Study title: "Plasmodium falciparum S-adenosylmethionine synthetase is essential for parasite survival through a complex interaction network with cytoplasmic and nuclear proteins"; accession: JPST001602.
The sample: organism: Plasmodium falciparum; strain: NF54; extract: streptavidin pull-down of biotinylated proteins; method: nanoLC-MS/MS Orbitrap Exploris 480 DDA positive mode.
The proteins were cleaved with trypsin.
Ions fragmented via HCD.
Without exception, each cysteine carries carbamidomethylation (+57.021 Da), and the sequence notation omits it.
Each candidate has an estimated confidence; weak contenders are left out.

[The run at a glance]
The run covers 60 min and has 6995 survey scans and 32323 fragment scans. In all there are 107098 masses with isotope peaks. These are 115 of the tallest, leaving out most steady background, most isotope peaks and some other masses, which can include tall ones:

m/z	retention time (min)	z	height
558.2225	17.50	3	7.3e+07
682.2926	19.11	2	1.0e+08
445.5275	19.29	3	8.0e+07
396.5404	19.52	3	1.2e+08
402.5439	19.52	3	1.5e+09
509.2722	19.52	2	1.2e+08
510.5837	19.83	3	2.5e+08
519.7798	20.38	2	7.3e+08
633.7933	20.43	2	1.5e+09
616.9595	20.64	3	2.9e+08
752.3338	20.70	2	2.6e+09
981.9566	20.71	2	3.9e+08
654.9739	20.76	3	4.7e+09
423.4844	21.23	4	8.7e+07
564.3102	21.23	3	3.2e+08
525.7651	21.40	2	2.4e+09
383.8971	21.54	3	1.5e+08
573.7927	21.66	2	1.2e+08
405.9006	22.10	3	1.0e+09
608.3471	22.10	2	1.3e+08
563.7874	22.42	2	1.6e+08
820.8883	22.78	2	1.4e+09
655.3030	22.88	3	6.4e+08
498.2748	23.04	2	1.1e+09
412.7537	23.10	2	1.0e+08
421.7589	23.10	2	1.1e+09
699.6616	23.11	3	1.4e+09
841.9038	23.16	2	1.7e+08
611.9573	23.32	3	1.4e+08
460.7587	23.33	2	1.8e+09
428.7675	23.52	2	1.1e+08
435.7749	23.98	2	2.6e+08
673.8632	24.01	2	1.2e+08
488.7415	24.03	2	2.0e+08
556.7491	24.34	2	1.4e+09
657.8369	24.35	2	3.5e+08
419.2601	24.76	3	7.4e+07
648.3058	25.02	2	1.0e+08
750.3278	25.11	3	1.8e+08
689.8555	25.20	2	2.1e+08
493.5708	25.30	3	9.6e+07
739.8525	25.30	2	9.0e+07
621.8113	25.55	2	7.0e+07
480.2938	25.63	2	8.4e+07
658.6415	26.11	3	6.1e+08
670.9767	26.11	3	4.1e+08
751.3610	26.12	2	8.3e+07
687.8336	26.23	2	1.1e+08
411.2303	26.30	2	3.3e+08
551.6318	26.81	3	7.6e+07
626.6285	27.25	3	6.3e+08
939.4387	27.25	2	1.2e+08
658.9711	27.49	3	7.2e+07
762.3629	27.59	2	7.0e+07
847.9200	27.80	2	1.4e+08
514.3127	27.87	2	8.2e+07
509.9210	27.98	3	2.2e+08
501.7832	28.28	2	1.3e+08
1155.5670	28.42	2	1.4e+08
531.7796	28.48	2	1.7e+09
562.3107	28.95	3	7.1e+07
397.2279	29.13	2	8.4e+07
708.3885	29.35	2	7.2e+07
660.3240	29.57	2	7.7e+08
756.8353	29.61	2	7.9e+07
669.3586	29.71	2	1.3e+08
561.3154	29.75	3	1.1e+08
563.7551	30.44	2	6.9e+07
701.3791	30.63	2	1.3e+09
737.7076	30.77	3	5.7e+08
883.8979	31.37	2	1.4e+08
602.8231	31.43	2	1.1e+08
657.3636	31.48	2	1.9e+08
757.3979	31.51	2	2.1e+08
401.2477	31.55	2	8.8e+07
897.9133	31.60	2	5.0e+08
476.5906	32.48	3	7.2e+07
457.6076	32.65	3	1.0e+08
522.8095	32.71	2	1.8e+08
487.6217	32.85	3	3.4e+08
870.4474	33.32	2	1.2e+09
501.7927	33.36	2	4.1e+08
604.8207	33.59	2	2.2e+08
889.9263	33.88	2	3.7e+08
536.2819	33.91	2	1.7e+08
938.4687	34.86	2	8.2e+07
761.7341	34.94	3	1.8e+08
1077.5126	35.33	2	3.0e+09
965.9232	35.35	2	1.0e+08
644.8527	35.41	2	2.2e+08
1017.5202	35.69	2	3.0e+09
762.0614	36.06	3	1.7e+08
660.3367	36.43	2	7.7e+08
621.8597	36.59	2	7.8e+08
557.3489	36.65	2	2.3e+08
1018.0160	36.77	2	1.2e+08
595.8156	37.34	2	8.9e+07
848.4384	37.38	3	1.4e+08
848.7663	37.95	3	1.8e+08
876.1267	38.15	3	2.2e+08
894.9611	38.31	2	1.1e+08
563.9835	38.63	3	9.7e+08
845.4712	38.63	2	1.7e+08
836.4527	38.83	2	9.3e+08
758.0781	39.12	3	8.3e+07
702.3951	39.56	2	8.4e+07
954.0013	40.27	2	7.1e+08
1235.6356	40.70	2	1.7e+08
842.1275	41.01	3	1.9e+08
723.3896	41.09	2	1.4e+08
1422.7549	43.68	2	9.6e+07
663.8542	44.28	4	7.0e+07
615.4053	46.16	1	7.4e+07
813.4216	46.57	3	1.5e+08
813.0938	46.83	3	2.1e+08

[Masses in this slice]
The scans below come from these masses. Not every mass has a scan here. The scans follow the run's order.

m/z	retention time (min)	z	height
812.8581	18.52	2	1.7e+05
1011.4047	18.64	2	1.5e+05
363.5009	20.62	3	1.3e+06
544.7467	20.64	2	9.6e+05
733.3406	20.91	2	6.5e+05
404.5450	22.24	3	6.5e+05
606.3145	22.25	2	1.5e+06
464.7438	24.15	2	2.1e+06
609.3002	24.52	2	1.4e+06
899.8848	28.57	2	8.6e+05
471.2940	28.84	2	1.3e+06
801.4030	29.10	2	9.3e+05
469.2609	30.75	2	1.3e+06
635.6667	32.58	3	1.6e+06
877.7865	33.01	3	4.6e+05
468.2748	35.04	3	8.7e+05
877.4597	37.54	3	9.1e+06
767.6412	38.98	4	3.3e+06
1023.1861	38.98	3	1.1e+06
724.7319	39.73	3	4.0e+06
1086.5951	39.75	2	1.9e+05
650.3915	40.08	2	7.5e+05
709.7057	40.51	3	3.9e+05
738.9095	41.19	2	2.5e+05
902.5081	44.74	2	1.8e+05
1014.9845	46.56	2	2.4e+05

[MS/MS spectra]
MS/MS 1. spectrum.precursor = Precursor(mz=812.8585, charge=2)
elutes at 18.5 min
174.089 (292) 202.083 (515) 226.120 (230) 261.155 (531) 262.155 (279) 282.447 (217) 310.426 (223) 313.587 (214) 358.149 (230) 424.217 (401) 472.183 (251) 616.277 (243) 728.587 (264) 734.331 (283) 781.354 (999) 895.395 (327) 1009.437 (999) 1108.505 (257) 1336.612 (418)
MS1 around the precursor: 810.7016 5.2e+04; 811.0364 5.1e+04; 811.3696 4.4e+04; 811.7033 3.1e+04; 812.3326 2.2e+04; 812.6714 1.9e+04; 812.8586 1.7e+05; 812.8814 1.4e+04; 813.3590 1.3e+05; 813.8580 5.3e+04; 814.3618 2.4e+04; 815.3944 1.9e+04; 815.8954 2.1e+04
Peaks accounted for: 174.09 (a2) | 202.08 (b2) | 261.16 (y2) | 424.22 (y3) | 472.18 (internal NPME) | 781.35 (y6) | 895.40 (y7) | 1009.44 (y8) | 1108.51 (y9)
Assignment: NSSNNVNNPMEYNK
Confidence in the match: 0.99

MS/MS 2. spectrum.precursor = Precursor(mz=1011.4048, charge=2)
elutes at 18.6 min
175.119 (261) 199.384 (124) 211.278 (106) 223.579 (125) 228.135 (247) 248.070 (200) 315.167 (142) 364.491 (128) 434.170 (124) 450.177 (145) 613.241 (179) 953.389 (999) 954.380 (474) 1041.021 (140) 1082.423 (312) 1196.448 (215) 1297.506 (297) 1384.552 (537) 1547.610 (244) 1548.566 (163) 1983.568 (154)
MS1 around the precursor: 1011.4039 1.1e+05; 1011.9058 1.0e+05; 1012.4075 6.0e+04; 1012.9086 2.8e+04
Peaks accounted for: 175.12 (y1) | 228.14 (b2) | 248.07 (internal SC) | 315.17 (b3) | 450.18 (y3) | 613.24 (y4) | 953.39 (y7) | 1082.42 (y8) | 1297.51 (y10) | 1384.55 (y11) | 1547.61 (y12)
Assignment: INSCYSTNEPNEYCDR
Confidence in the match: 0.99

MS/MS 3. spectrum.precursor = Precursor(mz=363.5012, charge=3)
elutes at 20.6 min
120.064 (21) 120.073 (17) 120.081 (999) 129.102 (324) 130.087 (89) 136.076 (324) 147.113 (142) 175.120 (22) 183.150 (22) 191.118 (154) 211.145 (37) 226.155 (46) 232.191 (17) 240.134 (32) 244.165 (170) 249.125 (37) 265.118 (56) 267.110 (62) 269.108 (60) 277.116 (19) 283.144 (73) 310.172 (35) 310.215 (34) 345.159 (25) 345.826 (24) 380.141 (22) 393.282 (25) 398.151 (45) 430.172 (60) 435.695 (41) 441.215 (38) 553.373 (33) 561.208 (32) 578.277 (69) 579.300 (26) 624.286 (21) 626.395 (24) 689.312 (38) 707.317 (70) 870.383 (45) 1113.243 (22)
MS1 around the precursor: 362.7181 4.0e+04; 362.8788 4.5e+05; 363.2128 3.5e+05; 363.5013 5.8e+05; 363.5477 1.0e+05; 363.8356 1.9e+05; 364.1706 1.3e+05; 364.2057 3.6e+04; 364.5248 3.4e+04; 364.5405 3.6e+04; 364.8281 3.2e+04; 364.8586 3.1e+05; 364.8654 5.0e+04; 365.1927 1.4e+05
Peaks accounted for: 120.08 (imm F) | 129.10 (y1-H2O) | 130.09 (y1-NH3) | 136.08 (imm Y) | 147.11 (y1) | 191.12 (a2) | 267.11 (internal EH) | 269.11 (internal HM) | 310.17 (y2) | 345.16 (y5-H2O^2) | 380.14 (internal EHM-H2O) | 398.15 (internal EHM) | 430.17 (internal YEH) | 435.70 (y6^2) | 441.22 (y3) | 578.28 (y4) | 689.31 (y5-H2O) | 707.32 (y5) | 870.38 (y6)
Assignment: AFYEHMYK
Confidence in the match: 0.99

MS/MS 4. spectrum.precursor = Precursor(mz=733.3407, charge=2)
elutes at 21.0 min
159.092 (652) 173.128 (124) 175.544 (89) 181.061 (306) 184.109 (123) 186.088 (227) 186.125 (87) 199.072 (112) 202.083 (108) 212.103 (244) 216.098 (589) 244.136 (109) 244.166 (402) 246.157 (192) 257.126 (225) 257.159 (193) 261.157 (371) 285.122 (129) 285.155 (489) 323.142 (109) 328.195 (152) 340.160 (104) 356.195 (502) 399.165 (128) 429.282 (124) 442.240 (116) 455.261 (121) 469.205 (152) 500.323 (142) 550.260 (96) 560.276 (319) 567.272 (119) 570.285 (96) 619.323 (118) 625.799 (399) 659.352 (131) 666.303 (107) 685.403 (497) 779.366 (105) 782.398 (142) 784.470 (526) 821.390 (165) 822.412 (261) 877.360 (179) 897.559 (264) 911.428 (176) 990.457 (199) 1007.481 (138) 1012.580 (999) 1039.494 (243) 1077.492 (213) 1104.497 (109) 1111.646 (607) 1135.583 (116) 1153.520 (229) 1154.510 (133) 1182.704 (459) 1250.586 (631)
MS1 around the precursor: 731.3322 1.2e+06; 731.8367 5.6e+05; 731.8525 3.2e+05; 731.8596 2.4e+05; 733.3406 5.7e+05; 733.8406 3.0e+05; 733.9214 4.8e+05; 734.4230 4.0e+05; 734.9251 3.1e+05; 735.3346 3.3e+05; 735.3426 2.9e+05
Peaks accounted for: 199.07 (b2-NH3) | 216.10 (b2) | 261.16 (y2) | 285.16 (a3) | 340.16 (internal QPN) | 469.21 (internal PNQE) | 619.32 (y5) | 625.80 (y10^2) | 782.40 (y6) | 911.43 (y7) | 1039.49 (y8) | 1153.52 (y9) | 1250.59 (y10)
Assignment: SQPNQEYNMLNK
Confidence in the match: 0.99

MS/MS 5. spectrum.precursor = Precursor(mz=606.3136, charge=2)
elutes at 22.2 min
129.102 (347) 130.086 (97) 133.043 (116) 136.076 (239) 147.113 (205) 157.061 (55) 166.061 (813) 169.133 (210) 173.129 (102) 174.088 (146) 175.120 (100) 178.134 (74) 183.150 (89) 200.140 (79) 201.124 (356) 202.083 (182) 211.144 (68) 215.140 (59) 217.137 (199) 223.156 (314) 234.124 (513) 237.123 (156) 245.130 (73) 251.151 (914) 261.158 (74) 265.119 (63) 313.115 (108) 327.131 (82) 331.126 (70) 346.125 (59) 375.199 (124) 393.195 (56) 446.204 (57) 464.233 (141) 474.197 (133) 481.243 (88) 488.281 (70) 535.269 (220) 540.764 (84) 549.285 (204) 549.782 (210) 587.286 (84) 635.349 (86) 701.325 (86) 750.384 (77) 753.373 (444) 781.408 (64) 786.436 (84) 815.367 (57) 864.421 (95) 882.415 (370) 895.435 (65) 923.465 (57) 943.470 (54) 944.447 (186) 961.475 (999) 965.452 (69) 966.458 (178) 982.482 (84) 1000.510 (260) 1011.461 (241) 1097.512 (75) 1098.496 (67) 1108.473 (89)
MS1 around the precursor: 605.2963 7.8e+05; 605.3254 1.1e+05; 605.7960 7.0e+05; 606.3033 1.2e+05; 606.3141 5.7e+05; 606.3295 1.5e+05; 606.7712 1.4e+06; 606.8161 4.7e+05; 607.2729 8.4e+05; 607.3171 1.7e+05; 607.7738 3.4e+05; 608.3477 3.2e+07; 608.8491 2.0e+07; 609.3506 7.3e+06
Peaks accounted for: 129.10 (y1-H2O) | 130.09 (y1-NH3) | 147.11 (y1) | 223.16 (a2) | 251.15 (b2) | 261.16 (y2) | 327.13 (internal PND) | 375.20 (y3) | 474.20 (internal PNDF) | 481.24 (y8^2) | 488.28 (y4) | 540.76 (y9-H2O^2) | 587.29 (internal PNDFL) | 635.35 (y5) | 701.33 (internal PNDFLN) | 750.38 (y6) | 864.42 (y7) | 943.47 (y8-H2O) | 944.45 (y8-NH3) | 961.48 (y8)
Assignment: IHPNDFLNNK
Confidence in the match: 0.99
Likely co-fragmented peptide: NSEEFAAAMSR [z=2] - 175.12 (y1) | 202.08 (b2) | 331.13 (b3) | 464.23 (y4) | 535.27 (y5) | 753.37 (y7) | 882.42 (y8) | 1011.46 (y9) | 1098.50 (y10)

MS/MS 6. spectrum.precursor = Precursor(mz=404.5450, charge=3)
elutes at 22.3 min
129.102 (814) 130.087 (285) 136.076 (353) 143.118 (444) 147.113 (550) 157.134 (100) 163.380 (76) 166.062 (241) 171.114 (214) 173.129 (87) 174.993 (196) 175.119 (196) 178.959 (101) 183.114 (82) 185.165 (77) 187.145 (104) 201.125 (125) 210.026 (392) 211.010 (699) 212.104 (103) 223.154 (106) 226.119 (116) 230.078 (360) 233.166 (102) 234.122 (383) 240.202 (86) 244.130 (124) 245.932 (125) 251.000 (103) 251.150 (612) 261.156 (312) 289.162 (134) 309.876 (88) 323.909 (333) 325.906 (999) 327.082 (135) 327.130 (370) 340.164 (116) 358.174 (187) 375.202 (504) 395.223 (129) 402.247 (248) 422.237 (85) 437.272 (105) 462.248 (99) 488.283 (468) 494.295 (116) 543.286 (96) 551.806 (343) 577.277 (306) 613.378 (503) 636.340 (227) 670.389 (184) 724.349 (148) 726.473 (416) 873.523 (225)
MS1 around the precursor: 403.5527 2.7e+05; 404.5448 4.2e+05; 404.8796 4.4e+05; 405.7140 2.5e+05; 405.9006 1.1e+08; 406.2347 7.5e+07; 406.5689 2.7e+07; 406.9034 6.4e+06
The same neutral mass as scan 5, at another charge and at about the same time. Recurring here: that scan's b2, y1, y2, y3 and y4.
Peaks accounted for: 129.10 (y1-H2O) | 130.09 (y1-NH3) | 147.11 (y1) | 223.15 (a2) | 244.13 (y2-NH3) | 251.15 (b2) | 261.16 (y2) | 327.13 (internal PND) | 358.17 (y3-NH3) | 375.20 (y3) | 462.25 (b4) | 488.28 (y4) | 577.28 (b5) | 724.35 (b6)
Assignment: IHPNDFLNNK
Confidence in the match: 0.99

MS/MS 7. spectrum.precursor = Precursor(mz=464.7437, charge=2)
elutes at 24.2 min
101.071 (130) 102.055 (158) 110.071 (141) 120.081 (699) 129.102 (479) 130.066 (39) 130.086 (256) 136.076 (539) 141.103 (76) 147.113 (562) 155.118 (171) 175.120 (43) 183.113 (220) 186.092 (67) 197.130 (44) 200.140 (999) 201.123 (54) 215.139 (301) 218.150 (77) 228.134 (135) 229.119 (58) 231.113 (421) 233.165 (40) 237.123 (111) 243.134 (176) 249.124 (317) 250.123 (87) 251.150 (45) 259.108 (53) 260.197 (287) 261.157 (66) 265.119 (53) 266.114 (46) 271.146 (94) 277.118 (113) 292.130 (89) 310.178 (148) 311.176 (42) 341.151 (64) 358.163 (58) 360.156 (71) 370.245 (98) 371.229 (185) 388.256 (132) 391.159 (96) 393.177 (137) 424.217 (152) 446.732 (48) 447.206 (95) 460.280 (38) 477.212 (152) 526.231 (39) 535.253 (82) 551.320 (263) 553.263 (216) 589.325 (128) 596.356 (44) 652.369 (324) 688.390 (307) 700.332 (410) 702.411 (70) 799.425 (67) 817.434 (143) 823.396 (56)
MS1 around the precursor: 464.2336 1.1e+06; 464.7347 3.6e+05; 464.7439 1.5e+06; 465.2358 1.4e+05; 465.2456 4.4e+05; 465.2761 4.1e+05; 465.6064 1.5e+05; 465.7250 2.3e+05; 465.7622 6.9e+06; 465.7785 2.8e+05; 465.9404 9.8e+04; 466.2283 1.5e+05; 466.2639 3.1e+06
Peaks accounted for: 101.07 (imm Q) | 102.06 (a1) | 120.08 (imm F) | 129.10 (y1-H2O) | 130.09 (y1-NH3) | 136.08 (imm Y) | 147.11 (y1) | 249.12 (a2) | 259.11 (b2-H2O) | 260.20 (y2) | 277.12 (b2) | 360.16 (b3-H2O) | 370.25 (y3-H2O) | 371.23 (y3-NH3) | 388.26 (y3) | 393.18 (internal TYQ) | 551.32 (y4) | 652.37 (y5)
Assignment: EFTYQLK
Confidence in the match: 0.99

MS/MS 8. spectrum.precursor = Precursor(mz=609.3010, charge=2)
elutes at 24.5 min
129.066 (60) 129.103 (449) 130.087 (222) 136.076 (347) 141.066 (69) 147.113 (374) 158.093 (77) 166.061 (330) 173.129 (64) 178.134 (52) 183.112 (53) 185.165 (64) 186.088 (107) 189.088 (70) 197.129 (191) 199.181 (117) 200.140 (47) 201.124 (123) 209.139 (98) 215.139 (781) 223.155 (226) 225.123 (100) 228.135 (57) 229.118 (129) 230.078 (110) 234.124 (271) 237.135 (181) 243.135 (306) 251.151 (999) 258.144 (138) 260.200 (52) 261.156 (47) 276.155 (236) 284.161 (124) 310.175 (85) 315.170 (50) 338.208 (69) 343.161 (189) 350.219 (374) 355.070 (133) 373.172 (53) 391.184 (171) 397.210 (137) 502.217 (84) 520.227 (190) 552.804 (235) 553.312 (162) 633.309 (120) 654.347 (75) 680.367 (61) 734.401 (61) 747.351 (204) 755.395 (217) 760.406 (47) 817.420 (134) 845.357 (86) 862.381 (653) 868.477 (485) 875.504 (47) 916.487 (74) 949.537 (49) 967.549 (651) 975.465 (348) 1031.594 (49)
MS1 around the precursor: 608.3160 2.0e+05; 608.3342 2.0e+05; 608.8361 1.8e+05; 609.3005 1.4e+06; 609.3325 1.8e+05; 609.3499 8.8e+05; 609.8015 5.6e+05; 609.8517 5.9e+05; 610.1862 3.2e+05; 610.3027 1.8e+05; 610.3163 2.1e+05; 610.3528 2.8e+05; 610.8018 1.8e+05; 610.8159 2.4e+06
Peaks accounted for: 129.10 (y1-H2O) | 130.09 (y1-NH3) | 147.11 (y1) | 215.14 (a2) | 225.12 (b2-H2O) | 243.14 (b2) | 258.14 (y2-H2O) | 276.16 (y2) | 338.21 (b3-H2O) | 343.16 (internal IDN) | 373.17 (y3-H2O) | 391.18 (y3) | 502.22 (y4-H2O) | 520.23 (y4) | 633.31 (y5) | 680.37 (b6-H2O) | 747.35 (y6) | 845.36 (y7-NH3) | 862.38 (y7) | 975.47 (y8)
Assignment: ELIDNIEDEK
Confidence in the match: 0.99

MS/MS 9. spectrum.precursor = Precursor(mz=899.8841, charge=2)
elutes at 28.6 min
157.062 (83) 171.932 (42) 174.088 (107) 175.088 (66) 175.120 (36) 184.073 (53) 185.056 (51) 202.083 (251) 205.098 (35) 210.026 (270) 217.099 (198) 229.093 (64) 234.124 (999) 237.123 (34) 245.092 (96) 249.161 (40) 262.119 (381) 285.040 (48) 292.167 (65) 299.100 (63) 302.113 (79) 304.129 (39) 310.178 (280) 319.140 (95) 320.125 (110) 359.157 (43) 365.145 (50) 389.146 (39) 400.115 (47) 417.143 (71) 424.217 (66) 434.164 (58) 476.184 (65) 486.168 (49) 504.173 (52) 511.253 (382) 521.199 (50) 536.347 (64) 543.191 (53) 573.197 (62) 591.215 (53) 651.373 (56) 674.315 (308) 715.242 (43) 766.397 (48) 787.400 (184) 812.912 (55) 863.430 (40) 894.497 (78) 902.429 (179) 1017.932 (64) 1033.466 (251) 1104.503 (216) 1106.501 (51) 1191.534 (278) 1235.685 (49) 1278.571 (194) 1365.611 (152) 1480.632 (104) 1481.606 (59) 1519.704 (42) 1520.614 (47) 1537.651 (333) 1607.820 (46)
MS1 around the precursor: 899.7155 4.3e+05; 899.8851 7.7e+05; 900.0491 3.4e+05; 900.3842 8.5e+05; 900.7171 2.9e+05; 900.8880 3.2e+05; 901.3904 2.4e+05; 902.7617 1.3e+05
Peaks accounted for: 174.09 (internal SN-CO) | 184.07 (internal SN-H2O) | 202.08 (internal SN) | 205.10 (internal FG) | 234.12 (a2) | 245.09 (b2-NH3) | 262.12 (b2) | 292.17 (y2-H2O) | 302.11 (b3-NH3) | 310.18 (y2) | 319.14 (b3) | 320.13 (internal FGD) | 365.15 (internal YSN) | 417.14 (b4-NH3) | 424.22 (y3) | 434.16 (b4) | 504.17 (b5-NH3) | 511.25 (y4) | 521.20 (b5) | 674.32 (y5) | 787.40 (y6) | 902.43 (y7) | 1033.47 (y8) | 1104.50 (y9) | 1191.53 (y10) | 1278.57 (y11) | 1365.61 (y12) | 1480.63 (y13) | 1520.61 (y14-NH3) | 1537.65 (y14)
Assignment: NFGDSSSAMDLYSNYK
Confidence in the match: 0.99

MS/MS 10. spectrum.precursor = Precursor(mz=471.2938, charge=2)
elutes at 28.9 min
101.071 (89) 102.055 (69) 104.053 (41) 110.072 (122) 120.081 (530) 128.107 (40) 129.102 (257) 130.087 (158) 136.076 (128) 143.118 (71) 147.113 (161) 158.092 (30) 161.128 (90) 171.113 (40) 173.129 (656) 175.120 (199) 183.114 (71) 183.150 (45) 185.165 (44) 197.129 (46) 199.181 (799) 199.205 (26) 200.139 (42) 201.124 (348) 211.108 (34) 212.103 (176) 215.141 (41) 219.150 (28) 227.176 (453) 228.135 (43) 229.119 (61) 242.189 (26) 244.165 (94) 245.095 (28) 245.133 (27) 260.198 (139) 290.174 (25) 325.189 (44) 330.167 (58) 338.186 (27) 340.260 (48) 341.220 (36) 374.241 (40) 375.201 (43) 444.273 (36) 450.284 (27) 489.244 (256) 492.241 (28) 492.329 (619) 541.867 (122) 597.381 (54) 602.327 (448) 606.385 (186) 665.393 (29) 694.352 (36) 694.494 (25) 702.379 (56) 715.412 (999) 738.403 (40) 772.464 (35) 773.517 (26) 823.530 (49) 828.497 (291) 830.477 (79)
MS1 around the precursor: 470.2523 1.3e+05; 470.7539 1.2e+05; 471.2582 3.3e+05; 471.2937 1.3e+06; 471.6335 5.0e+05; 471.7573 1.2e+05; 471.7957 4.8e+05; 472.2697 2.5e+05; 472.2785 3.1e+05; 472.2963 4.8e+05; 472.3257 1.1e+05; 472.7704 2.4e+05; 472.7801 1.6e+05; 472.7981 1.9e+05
Peaks accounted for: 102.06 (imm E) | 158.09 (y1-NH3) | 175.12 (y1) | 199.18 (a2) | 227.18 (b2) | 340.26 (b3) | 341.22 (internal LLN) | 375.20 (y3) | 489.24 (y4) | 602.33 (y5) | 715.41 (y6) | 828.50 (y7)
Assignment: ILLLNAER
Confidence in the match: 0.99

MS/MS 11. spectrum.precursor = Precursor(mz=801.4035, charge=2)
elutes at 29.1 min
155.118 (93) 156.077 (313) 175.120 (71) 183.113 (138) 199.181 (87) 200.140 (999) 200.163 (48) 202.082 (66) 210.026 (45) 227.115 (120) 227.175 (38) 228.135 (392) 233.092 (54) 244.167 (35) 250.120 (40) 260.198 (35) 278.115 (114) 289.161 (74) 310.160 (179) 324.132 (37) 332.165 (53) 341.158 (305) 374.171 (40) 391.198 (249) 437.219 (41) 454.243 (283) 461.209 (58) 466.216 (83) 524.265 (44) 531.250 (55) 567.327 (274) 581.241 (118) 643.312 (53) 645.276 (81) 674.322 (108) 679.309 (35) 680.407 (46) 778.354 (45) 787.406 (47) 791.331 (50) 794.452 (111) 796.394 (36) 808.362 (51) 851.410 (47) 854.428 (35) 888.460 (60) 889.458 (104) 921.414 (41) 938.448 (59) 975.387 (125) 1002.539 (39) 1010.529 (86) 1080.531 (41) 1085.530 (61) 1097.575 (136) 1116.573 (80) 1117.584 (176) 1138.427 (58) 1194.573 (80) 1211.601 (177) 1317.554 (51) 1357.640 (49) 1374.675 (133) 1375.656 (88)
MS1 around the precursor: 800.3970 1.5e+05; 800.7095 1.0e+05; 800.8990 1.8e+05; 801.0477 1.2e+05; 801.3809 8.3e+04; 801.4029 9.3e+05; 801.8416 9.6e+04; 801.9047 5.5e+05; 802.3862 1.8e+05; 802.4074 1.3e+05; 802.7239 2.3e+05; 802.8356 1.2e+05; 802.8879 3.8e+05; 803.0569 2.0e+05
Peaks accounted for: 156.08 (y1) | 199.18 (internal II-CO) | 200.14 (a2) | 202.08 (internal NS) | 227.12 (y2) | 227.18 (internal II) | 228.14 (b2) | 250.12 (internal YN-CO) | 278.12 (internal YN) | 324.13 (y3-NH3) | 341.16 (y3) | 374.17 (b3-NH3) | 391.20 (b3) | 437.22 (y4-NH3) | 454.24 (y4) | 567.33 (y5) | 679.31 (b6) | 680.41 (y6) | 791.33 (b7-NH3) | 794.45 (y7) | 808.36 (b7) | 1010.53 (y9) | 1080.53 (y10-NH3) | 1097.58 (y10) | 1194.57 (y11-NH3) | 1211.60 (y11) | 1357.64 (y12-NH3) | 1374.68 (y12)
Assignment: NLYNSSENIIINAH
Confidence in the match: 0.99

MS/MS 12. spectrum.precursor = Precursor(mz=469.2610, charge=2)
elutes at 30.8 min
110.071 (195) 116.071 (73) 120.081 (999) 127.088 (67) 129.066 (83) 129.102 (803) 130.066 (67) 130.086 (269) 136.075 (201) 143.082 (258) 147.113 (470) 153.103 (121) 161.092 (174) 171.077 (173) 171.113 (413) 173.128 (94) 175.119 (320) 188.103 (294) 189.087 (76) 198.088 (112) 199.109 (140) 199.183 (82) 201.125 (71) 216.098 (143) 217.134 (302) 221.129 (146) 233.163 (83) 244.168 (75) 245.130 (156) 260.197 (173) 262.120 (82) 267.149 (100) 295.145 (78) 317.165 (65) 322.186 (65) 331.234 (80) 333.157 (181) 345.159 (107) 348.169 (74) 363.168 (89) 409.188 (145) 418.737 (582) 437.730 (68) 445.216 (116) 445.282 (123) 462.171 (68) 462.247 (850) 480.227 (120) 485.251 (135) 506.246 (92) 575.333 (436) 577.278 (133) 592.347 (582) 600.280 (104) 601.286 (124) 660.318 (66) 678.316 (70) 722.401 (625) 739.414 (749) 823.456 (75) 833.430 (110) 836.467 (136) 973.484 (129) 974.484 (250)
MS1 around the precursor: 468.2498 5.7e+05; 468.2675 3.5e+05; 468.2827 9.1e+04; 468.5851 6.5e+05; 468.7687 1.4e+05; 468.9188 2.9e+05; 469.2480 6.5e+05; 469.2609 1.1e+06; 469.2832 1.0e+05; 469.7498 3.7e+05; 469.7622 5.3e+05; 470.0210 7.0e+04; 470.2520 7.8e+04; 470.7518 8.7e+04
Peaks accounted for: 120.08 (imm F) | 129.10 (y1-H2O) | 130.09 (y1-NH3) | 147.11 (y1) | 171.11 (a2) | 199.11 (b2) | 217.13 (internal PF-CO) | 245.13 (internal PF) | 260.20 (y2) | 262.12 (internal FN) | 267.15 (internal FF-CO) | 295.15 (internal FF) | 331.23 (y3) | 333.16 (internal FNA) | 409.19 (internal FFN) | 418.74 (y7^2) | 445.28 (y4) | 480.23 (internal FFNA) | 577.28 (internal PFFNA) | 592.35 (y5) | 660.32 (b6-H2O) | 739.41 (y6) | 836.47 (y7)
Assignment: TPFFNALK
Confidence in the match: 0.99

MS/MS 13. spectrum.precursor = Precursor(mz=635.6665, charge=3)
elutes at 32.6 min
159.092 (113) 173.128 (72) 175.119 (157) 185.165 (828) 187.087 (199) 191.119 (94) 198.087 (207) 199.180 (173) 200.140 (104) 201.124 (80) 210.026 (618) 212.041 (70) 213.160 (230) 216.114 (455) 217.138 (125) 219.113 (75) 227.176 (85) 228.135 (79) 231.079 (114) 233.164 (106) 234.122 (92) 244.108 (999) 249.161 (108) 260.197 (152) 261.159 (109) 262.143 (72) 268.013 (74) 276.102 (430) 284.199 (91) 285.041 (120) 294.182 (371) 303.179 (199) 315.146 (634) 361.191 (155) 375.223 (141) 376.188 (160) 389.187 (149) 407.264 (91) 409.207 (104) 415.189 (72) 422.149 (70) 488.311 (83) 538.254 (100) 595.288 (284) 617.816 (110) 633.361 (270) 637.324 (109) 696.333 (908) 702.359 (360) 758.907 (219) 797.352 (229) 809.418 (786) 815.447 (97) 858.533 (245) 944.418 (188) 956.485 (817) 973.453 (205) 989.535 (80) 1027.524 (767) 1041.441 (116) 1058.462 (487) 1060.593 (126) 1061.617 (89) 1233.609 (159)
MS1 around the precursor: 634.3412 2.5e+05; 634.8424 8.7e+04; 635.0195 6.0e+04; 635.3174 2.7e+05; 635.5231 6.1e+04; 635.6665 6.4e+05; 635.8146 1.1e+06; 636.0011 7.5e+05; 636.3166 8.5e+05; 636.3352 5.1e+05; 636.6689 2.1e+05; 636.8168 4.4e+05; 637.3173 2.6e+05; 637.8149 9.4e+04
Peaks accounted for: 276.10 (b3) | 294.18 (y2) | 361.19 (a4) | 389.19 (b4) | 407.26 (y3) | 633.36 (y5) | 702.36 (y12^2) | 758.91 (y13^2) | 815.45 (y14^2) | 989.54 (y8) | 1233.61 (y10)
Assignment: SGMIIGIDENNKPELFK
Confidence in the match: 0.90

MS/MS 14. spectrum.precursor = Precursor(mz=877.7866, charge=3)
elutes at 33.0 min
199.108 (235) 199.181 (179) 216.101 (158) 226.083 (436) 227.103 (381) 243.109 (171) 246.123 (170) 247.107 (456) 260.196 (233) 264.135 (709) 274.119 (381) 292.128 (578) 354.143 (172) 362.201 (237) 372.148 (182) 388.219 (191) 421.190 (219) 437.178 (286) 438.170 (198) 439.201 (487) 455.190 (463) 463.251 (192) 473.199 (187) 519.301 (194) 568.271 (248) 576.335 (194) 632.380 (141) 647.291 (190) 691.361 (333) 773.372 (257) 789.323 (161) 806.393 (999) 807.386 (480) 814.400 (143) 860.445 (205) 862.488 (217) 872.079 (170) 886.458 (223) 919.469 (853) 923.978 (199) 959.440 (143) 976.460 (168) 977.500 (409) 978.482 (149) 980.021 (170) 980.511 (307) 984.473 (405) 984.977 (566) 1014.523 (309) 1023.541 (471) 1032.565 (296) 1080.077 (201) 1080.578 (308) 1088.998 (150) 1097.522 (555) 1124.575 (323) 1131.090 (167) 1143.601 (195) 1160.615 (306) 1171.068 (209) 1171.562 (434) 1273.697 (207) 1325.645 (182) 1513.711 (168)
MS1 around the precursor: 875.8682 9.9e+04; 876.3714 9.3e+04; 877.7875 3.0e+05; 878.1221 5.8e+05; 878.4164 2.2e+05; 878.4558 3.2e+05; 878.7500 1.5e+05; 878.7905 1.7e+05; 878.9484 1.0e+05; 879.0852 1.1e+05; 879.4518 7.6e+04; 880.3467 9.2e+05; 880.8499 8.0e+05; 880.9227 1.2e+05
Peaks accounted for: 216.10 (a2) | 226.08 (b2-H2O) | 354.14 (b3-H2O) | 362.20 (y3) | 372.15 (b3) | 455.19 (b4-H2O) | 463.25 (y4) | 473.20 (b4) | 568.27 (b5-H2O) | 576.34 (y5) | 691.36 (y6) | 806.39 (y7) | 919.47 (y8) | 980.02 (y17^2) | 1014.52 (y18-H2O^2) | 1023.54 (y18^2) | 1032.57 (y9) | 1080.08 (y19^2) | 1080.58 (y19^2 13C) | 1143.60 (y10-NH3) | 1160.62 (y10) | 1273.70 (y11)
Assignment: ENQTISLADEKEIQILN[Deamidated]DLTSQK
Confidence in the match: 0.99

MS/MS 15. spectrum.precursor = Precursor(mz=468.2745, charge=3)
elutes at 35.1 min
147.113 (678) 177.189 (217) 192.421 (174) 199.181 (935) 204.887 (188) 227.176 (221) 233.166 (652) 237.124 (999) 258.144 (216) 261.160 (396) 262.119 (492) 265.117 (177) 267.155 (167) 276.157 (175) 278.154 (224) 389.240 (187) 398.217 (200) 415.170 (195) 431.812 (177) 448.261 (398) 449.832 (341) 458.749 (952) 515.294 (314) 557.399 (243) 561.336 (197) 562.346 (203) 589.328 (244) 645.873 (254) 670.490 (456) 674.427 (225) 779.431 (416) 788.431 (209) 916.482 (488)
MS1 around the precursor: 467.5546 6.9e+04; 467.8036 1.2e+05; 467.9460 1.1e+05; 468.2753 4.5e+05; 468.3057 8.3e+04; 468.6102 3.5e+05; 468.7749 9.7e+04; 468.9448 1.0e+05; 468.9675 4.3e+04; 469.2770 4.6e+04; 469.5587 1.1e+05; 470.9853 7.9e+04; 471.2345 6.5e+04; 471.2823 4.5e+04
Peaks accounted for: 147.11 (y1) | 199.18 (a2) | 227.18 (b2) | 258.14 (y2-H2O) | 276.16 (y2) | 389.24 (y3) | 398.22 (internal FLH) | 415.17 (internal HNY) | 458.75 (y7^2) | 515.29 (y8^2) | 779.43 (y6) | 916.48 (y7)
Assignment: ILFLHNYLLEK
Confidence in the match: 0.95

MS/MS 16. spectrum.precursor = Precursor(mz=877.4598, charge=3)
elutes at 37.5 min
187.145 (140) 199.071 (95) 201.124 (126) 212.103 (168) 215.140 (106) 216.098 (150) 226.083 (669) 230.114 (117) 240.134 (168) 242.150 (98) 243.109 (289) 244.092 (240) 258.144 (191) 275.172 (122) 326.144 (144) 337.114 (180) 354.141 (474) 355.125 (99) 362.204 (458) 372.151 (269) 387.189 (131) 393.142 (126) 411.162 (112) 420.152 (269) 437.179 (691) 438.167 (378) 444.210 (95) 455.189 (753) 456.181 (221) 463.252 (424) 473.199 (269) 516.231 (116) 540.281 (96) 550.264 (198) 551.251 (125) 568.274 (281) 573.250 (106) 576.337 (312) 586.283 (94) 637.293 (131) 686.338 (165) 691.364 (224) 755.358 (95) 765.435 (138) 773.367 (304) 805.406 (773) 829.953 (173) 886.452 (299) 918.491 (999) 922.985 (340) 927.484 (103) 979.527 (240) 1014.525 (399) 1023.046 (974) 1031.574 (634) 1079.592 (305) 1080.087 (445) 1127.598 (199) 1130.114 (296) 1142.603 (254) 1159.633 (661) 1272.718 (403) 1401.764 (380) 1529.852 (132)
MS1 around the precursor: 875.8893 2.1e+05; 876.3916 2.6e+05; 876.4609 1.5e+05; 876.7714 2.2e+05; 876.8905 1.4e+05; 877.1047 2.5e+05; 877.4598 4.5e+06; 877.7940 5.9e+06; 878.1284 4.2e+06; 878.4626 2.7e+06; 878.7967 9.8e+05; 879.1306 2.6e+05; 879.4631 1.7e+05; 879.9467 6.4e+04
Compared with scan 14, this peptide measures about 0.98 Da lighter. The peaks in common include scan 14's b3, b4, y3, y4, y5 and y6. Moved by the same mass: that scan's y7 to 805.41, y8 to 918.49, y9 to 1031.57, y10 to 1159.63, y11 to 1272.72.
Peaks accounted for: 187.15 (internal TI-CO) | 201.12 (internal IS) | 212.10 (internal QT-H2O) | 215.14 (internal TI) | 216.10 (a2) | 226.08 (b2-H2O) | 230.11 (internal QT) | 242.15 (internal IQ) | 243.11 (internal NQ) | 244.09 (b2) | 258.14 (y2-NH3) | 275.17 (y2) | 354.14 (b3-H2O) | 355.13 (b3-NH3) | 362.20 (y3) | 372.15 (b3) | 387.19 (internal EKE) | 444.21 (internal ADEK) | 455.19 (b4-H2O) | 463.25 (y4) | 473.20 (b4) | 568.27 (b5-H2O) | 576.34 (y5) | 586.28 (b5) | 691.36 (y6) | 765.44 (y13^2) | 805.41 (y7) | 829.95 (y14^2) | 918.49 (y8) | 922.99 (y16^2) | 979.53 (y17^2) | 1014.53 (y18-NH3^2) | 1023.05 (y18^2) | 1031.57 (y9) | 1079.59 (y19^2) | 1080.09 (y19^2 13C) | 1130.11 (y20^2) | 1142.60 (y10-NH3) | 1159.63 (y10) | 1272.72 (y11) | 1401.76 (y12) | 1529.85 (y13)
Assignment: ENQTISLADEKEIQILNDLTSQK
Confidence in the match: 0.99

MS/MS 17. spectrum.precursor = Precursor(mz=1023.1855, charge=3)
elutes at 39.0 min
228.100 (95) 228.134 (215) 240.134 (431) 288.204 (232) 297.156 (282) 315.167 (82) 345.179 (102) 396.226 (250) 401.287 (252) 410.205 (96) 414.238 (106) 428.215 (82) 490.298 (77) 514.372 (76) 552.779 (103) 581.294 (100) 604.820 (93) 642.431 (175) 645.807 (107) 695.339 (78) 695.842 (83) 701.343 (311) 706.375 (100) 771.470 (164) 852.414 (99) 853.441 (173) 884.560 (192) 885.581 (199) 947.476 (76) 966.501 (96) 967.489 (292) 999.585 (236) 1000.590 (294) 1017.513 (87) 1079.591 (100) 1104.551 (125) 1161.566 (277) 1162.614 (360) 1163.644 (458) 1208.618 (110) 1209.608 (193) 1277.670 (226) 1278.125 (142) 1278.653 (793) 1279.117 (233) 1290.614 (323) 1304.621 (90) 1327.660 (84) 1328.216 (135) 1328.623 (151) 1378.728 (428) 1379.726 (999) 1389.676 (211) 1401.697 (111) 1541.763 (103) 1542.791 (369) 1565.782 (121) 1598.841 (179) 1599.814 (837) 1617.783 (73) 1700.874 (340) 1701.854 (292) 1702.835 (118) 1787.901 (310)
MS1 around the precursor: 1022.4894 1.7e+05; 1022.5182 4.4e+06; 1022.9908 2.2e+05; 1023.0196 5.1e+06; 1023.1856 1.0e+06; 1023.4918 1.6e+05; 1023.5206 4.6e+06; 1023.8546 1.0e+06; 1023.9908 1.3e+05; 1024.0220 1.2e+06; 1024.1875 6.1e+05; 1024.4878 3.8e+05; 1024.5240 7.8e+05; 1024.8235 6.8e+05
Peaks accounted for: 228.13 (b2) | 297.16 (b3-H2O) | 315.17 (b3) | 345.18 (y6-NH3^2) | 396.23 (b4-H2O) | 414.24 (b4) | 490.30 (y4) | 552.78 (y9^2) | 581.29 (y10^2) | 604.82 (b11^2) | 645.81 (y11^2) | 695.34 (y12^2) | 695.84 (y12^2 13C) | 706.38 (y6) | 853.44 (y7) | 947.48 (y25^3) | 966.50 (b9) | 967.49 (y8) | 1017.51 (precursor-NH3^3) | 1079.59 (b10) | 1104.55 (y9) | 1161.57 (y10) | 1208.62 (b11) | 1209.61 (y21^2) | 1278.13 (y22^2) | 1290.61 (y11) | 1327.66 (y23^2) | 1389.68 (y12) | 1565.78 (b14) | 1617.78 (y14)
Assignment: NLSVVHSTQIEIEDIVEGHNFSETLTR
Confidence in the match: 0.99

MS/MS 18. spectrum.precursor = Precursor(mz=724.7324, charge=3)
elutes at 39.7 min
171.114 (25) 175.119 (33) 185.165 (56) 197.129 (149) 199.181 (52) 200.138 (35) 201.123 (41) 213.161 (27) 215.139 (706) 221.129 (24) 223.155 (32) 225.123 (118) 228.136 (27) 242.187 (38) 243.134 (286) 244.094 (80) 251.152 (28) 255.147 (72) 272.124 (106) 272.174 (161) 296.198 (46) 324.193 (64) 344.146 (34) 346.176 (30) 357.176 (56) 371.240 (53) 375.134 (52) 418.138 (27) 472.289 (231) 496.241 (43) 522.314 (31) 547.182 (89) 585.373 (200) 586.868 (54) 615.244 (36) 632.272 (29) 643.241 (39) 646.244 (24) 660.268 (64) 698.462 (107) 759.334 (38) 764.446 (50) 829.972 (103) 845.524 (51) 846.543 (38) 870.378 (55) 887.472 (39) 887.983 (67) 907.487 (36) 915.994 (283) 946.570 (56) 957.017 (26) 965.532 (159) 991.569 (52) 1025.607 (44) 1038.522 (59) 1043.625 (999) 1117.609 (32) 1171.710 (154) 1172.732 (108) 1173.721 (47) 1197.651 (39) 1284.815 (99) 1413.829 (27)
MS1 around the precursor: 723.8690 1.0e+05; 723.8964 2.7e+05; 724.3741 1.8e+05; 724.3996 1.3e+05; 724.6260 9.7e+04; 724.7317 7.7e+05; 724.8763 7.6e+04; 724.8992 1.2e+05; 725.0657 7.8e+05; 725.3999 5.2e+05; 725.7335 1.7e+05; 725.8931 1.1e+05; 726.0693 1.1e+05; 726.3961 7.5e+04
Peaks accounted for: 175.12 (y1) | 185.17 (internal LV-CO) | 197.13 (internal VP) | 201.12 (internal TV) | 213.16 (internal LV) | 215.14 (a2) | 225.12 (b2-H2O) | 228.14 (y4-NH3^2) | 242.19 (internal LK) | 243.13 (b2) | 244.09 (internal NE) | 255.15 (y2-NH3) | 272.12 (internal VGD) | 272.17 (y2) | 324.19 (b3-H2O) | 346.18 (internal PTF) | 357.18 (internal NEL) | 371.24 (y3) | 375.13 (internal MNE) | 418.14 (internal GDMN) | 472.29 (y4) | 496.24 (b5-H2O) | 522.31 (y9^2) | 585.37 (y5) | 698.46 (y6) | 759.33 (b7) | 764.45 (y13^2) | 829.97 (y14^2) | 845.52 (y7) | 870.38 (b8-H2O) | 887.47 (y15^2) | 907.49 (y16-NH3^2) | 915.99 (y16^2) | 946.57 (y8) | 957.02 (y17-NH3^2) | 965.53 (y17^2) | 1025.61 (y9-H2O) | 1043.63 (y9) | 1171.71 (y10) | 1284.82 (y11) | 1413.83 (y12)
Assignment: ELVGDMNELKPTFLITVPR
Confidence in the match: 0.99

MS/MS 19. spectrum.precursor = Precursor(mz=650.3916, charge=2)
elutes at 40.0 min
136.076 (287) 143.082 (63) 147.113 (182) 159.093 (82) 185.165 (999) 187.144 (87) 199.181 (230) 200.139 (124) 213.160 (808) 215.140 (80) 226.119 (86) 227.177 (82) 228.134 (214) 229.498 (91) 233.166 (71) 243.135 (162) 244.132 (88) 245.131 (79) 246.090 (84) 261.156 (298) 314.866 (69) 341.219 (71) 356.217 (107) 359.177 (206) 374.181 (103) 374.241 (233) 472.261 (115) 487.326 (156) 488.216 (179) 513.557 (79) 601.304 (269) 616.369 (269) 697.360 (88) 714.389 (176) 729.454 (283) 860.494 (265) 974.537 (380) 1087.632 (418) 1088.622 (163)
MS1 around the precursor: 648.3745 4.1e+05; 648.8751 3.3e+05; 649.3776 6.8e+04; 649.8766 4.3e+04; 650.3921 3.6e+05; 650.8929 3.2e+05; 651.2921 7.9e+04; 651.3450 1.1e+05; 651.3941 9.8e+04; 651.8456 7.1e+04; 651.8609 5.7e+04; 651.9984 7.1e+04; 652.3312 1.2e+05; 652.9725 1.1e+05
Peaks accounted for: 147.11 (y1) | 185.17 (a2) | 199.18 (internal LL-CO) | 200.14 (internal LN-CO) | 213.16 (b2) | 215.14 (internal IE-CO) | 227.18 (internal LL) | 228.13 (internal LN) | 243.14 (internal IE) | 244.13 (y2-NH3) | 245.13 (internal MI) | 246.09 (internal NM) | 261.16 (y2) | 341.22 (internal LLN) | 356.22 (internal IEI) | 359.18 (internal LNM) | 374.24 (y3) | 472.26 (internal LLNM) | 487.33 (y4) | 488.22 (internal NMIE) | 616.37 (y5) | 729.45 (y6) | 860.49 (y7) | 974.54 (y8)
Assignment: VLLNMIEIINK
Confidence in the match: 0.99

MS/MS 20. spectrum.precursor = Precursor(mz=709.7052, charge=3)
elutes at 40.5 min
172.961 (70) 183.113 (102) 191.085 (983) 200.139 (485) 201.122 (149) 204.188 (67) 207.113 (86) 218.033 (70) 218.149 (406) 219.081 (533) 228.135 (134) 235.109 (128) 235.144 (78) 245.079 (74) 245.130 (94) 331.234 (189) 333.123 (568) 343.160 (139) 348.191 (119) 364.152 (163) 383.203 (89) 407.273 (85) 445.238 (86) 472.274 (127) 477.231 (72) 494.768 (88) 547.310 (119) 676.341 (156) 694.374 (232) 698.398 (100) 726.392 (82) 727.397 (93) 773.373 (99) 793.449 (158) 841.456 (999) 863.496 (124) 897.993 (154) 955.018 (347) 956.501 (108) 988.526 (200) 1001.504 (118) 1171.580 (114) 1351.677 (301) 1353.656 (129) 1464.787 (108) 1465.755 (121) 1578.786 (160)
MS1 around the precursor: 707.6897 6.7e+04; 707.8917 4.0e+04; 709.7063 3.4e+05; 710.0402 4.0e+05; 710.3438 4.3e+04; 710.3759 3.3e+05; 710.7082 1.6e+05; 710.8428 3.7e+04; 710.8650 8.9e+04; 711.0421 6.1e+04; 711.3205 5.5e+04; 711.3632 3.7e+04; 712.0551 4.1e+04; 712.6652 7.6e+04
Peaks accounted for: 191.09 (a2) | 200.14 (y2-H2O) | 201.12 (y2-NH3) | 218.15 (y2) | 219.08 (b2) | 228.14 (internal NL) | 245.13 (internal PF) | 331.23 (y3) | 333.12 (b3) | 348.19 (internal VFT) | 364.15 (internal FTD) | 383.20 (internal PER) | 477.23 (internal FTDI) | 547.31 (y5) | 694.37 (y6) | 726.39 (internal PERPFV) | 793.45 (y7) | 841.46 (y14^2) | 897.99 (y15^2) | 955.02 (y16^2) | 956.50 (y8) | 1171.58 (b10)
Assignment: SMNLPERPFVYVFTDIAK
Confidence in the match: 0.99

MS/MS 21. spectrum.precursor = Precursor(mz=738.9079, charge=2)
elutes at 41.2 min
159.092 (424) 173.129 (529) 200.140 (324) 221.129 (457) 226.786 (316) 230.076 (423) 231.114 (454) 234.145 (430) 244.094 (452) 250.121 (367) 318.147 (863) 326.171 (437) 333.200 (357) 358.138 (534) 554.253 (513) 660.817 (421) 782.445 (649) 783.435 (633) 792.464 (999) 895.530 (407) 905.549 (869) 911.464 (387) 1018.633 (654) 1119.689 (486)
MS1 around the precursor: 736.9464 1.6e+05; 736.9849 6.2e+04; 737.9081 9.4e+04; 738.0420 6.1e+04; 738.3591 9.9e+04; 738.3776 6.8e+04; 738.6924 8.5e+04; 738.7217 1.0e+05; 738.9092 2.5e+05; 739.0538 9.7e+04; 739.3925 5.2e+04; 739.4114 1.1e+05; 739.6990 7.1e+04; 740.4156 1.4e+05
Peaks accounted for: 230.08 (b2) | 358.14 (b3) | 554.25 (b5-H2O) | 792.46 (y7) | 905.55 (y8) | 1018.63 (y9) | 1119.69 (y10)
Assignment: NDQTLISAFNILK
Confidence in the match: 0.90

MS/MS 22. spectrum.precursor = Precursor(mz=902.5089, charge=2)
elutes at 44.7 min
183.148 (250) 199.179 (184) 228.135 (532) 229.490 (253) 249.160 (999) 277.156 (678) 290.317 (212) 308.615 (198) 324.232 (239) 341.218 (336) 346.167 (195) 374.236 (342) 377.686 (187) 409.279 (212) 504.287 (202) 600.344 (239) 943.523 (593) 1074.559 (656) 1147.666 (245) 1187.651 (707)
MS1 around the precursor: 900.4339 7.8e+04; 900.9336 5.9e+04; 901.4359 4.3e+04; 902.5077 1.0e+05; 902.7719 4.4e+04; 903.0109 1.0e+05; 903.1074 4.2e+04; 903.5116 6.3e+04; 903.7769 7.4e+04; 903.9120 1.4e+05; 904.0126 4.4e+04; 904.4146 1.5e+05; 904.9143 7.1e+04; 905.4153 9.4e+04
Peaks accounted for: 228.14 (internal IN) | 249.16 (a2) | 277.16 (b2) | 341.22 (internal LIN) | 374.24 (y3) | 504.29 (b4) | 600.34 (b5-NH3) | 943.52 (y8) | 1074.56 (y9) | 1187.65 (y10)
Assignment: YLINLIMLNNDINIK
Confidence in the match: 0.90

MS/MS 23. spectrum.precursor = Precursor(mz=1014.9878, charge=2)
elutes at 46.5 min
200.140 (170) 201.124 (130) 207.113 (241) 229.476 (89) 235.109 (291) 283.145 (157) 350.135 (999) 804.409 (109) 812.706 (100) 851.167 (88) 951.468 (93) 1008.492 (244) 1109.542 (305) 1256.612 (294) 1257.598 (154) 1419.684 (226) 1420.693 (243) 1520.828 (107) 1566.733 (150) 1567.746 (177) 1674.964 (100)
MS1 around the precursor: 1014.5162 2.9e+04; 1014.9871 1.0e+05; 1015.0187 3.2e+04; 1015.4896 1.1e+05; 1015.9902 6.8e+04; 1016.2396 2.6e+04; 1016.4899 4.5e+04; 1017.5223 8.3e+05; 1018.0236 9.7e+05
Peaks accounted for: 207.11 (a2) | 235.11 (b2) | 350.14 (b3) | 804.41 (y7) | 951.47 (y8) | 1008.49 (y9) | 1109.54 (y10) | 1256.61 (y11) | 1419.68 (y12) | 1420.69 (y12 13C) | 1566.73 (y13) | 1567.75 (y13 13C)
Assignment: SFDIFYFTGFNSDDLIK
Confidence in the match: 0.99

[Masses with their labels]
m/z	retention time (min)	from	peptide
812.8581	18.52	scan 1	NSSNNVNNPMEYNK
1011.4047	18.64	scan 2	INSCYSTNEPNEYCDR
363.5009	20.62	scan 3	AFYEHMYK
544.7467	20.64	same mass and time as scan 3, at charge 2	AFYEHMYK
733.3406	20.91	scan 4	SQPNQEYNMLNK
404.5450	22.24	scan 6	IHPNDFLNNK
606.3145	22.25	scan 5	IHPNDFLNNK
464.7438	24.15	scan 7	EFTYQLK
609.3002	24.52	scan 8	ELIDNIEDEK
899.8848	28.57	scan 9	NFGDSSSAMDLYSNYK
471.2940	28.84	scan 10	ILLLNAER
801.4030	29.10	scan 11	NLYNSSENIIINAH
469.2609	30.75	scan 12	TPFFNALK
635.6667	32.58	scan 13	SGMIIGIDENNKPELFK
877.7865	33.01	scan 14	ENQTISLADEKEIQILN[Deamidated]DLTSQK
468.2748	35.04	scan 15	ILFLHNYLLEK
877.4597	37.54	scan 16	ENQTISLADEKEIQILNDLTSQK
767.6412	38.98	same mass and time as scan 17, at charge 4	NLSVVHSTQIEIEDIVEGHNFSETLTR
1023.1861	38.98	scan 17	NLSVVHSTQIEIEDIVEGHNFSETLTR
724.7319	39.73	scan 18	ELVGDMNELKPTFLITVPR
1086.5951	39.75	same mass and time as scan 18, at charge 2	ELVGDMNELKPTFLITVPR
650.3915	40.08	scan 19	VLLNMIEIINK
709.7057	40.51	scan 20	SMNLPERPFVYVFTDIAK
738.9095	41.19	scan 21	NDQTLISAFNILK
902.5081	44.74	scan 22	YLINLIMLNNDINIK
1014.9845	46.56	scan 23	SFDIFYFTGFNSDDLIK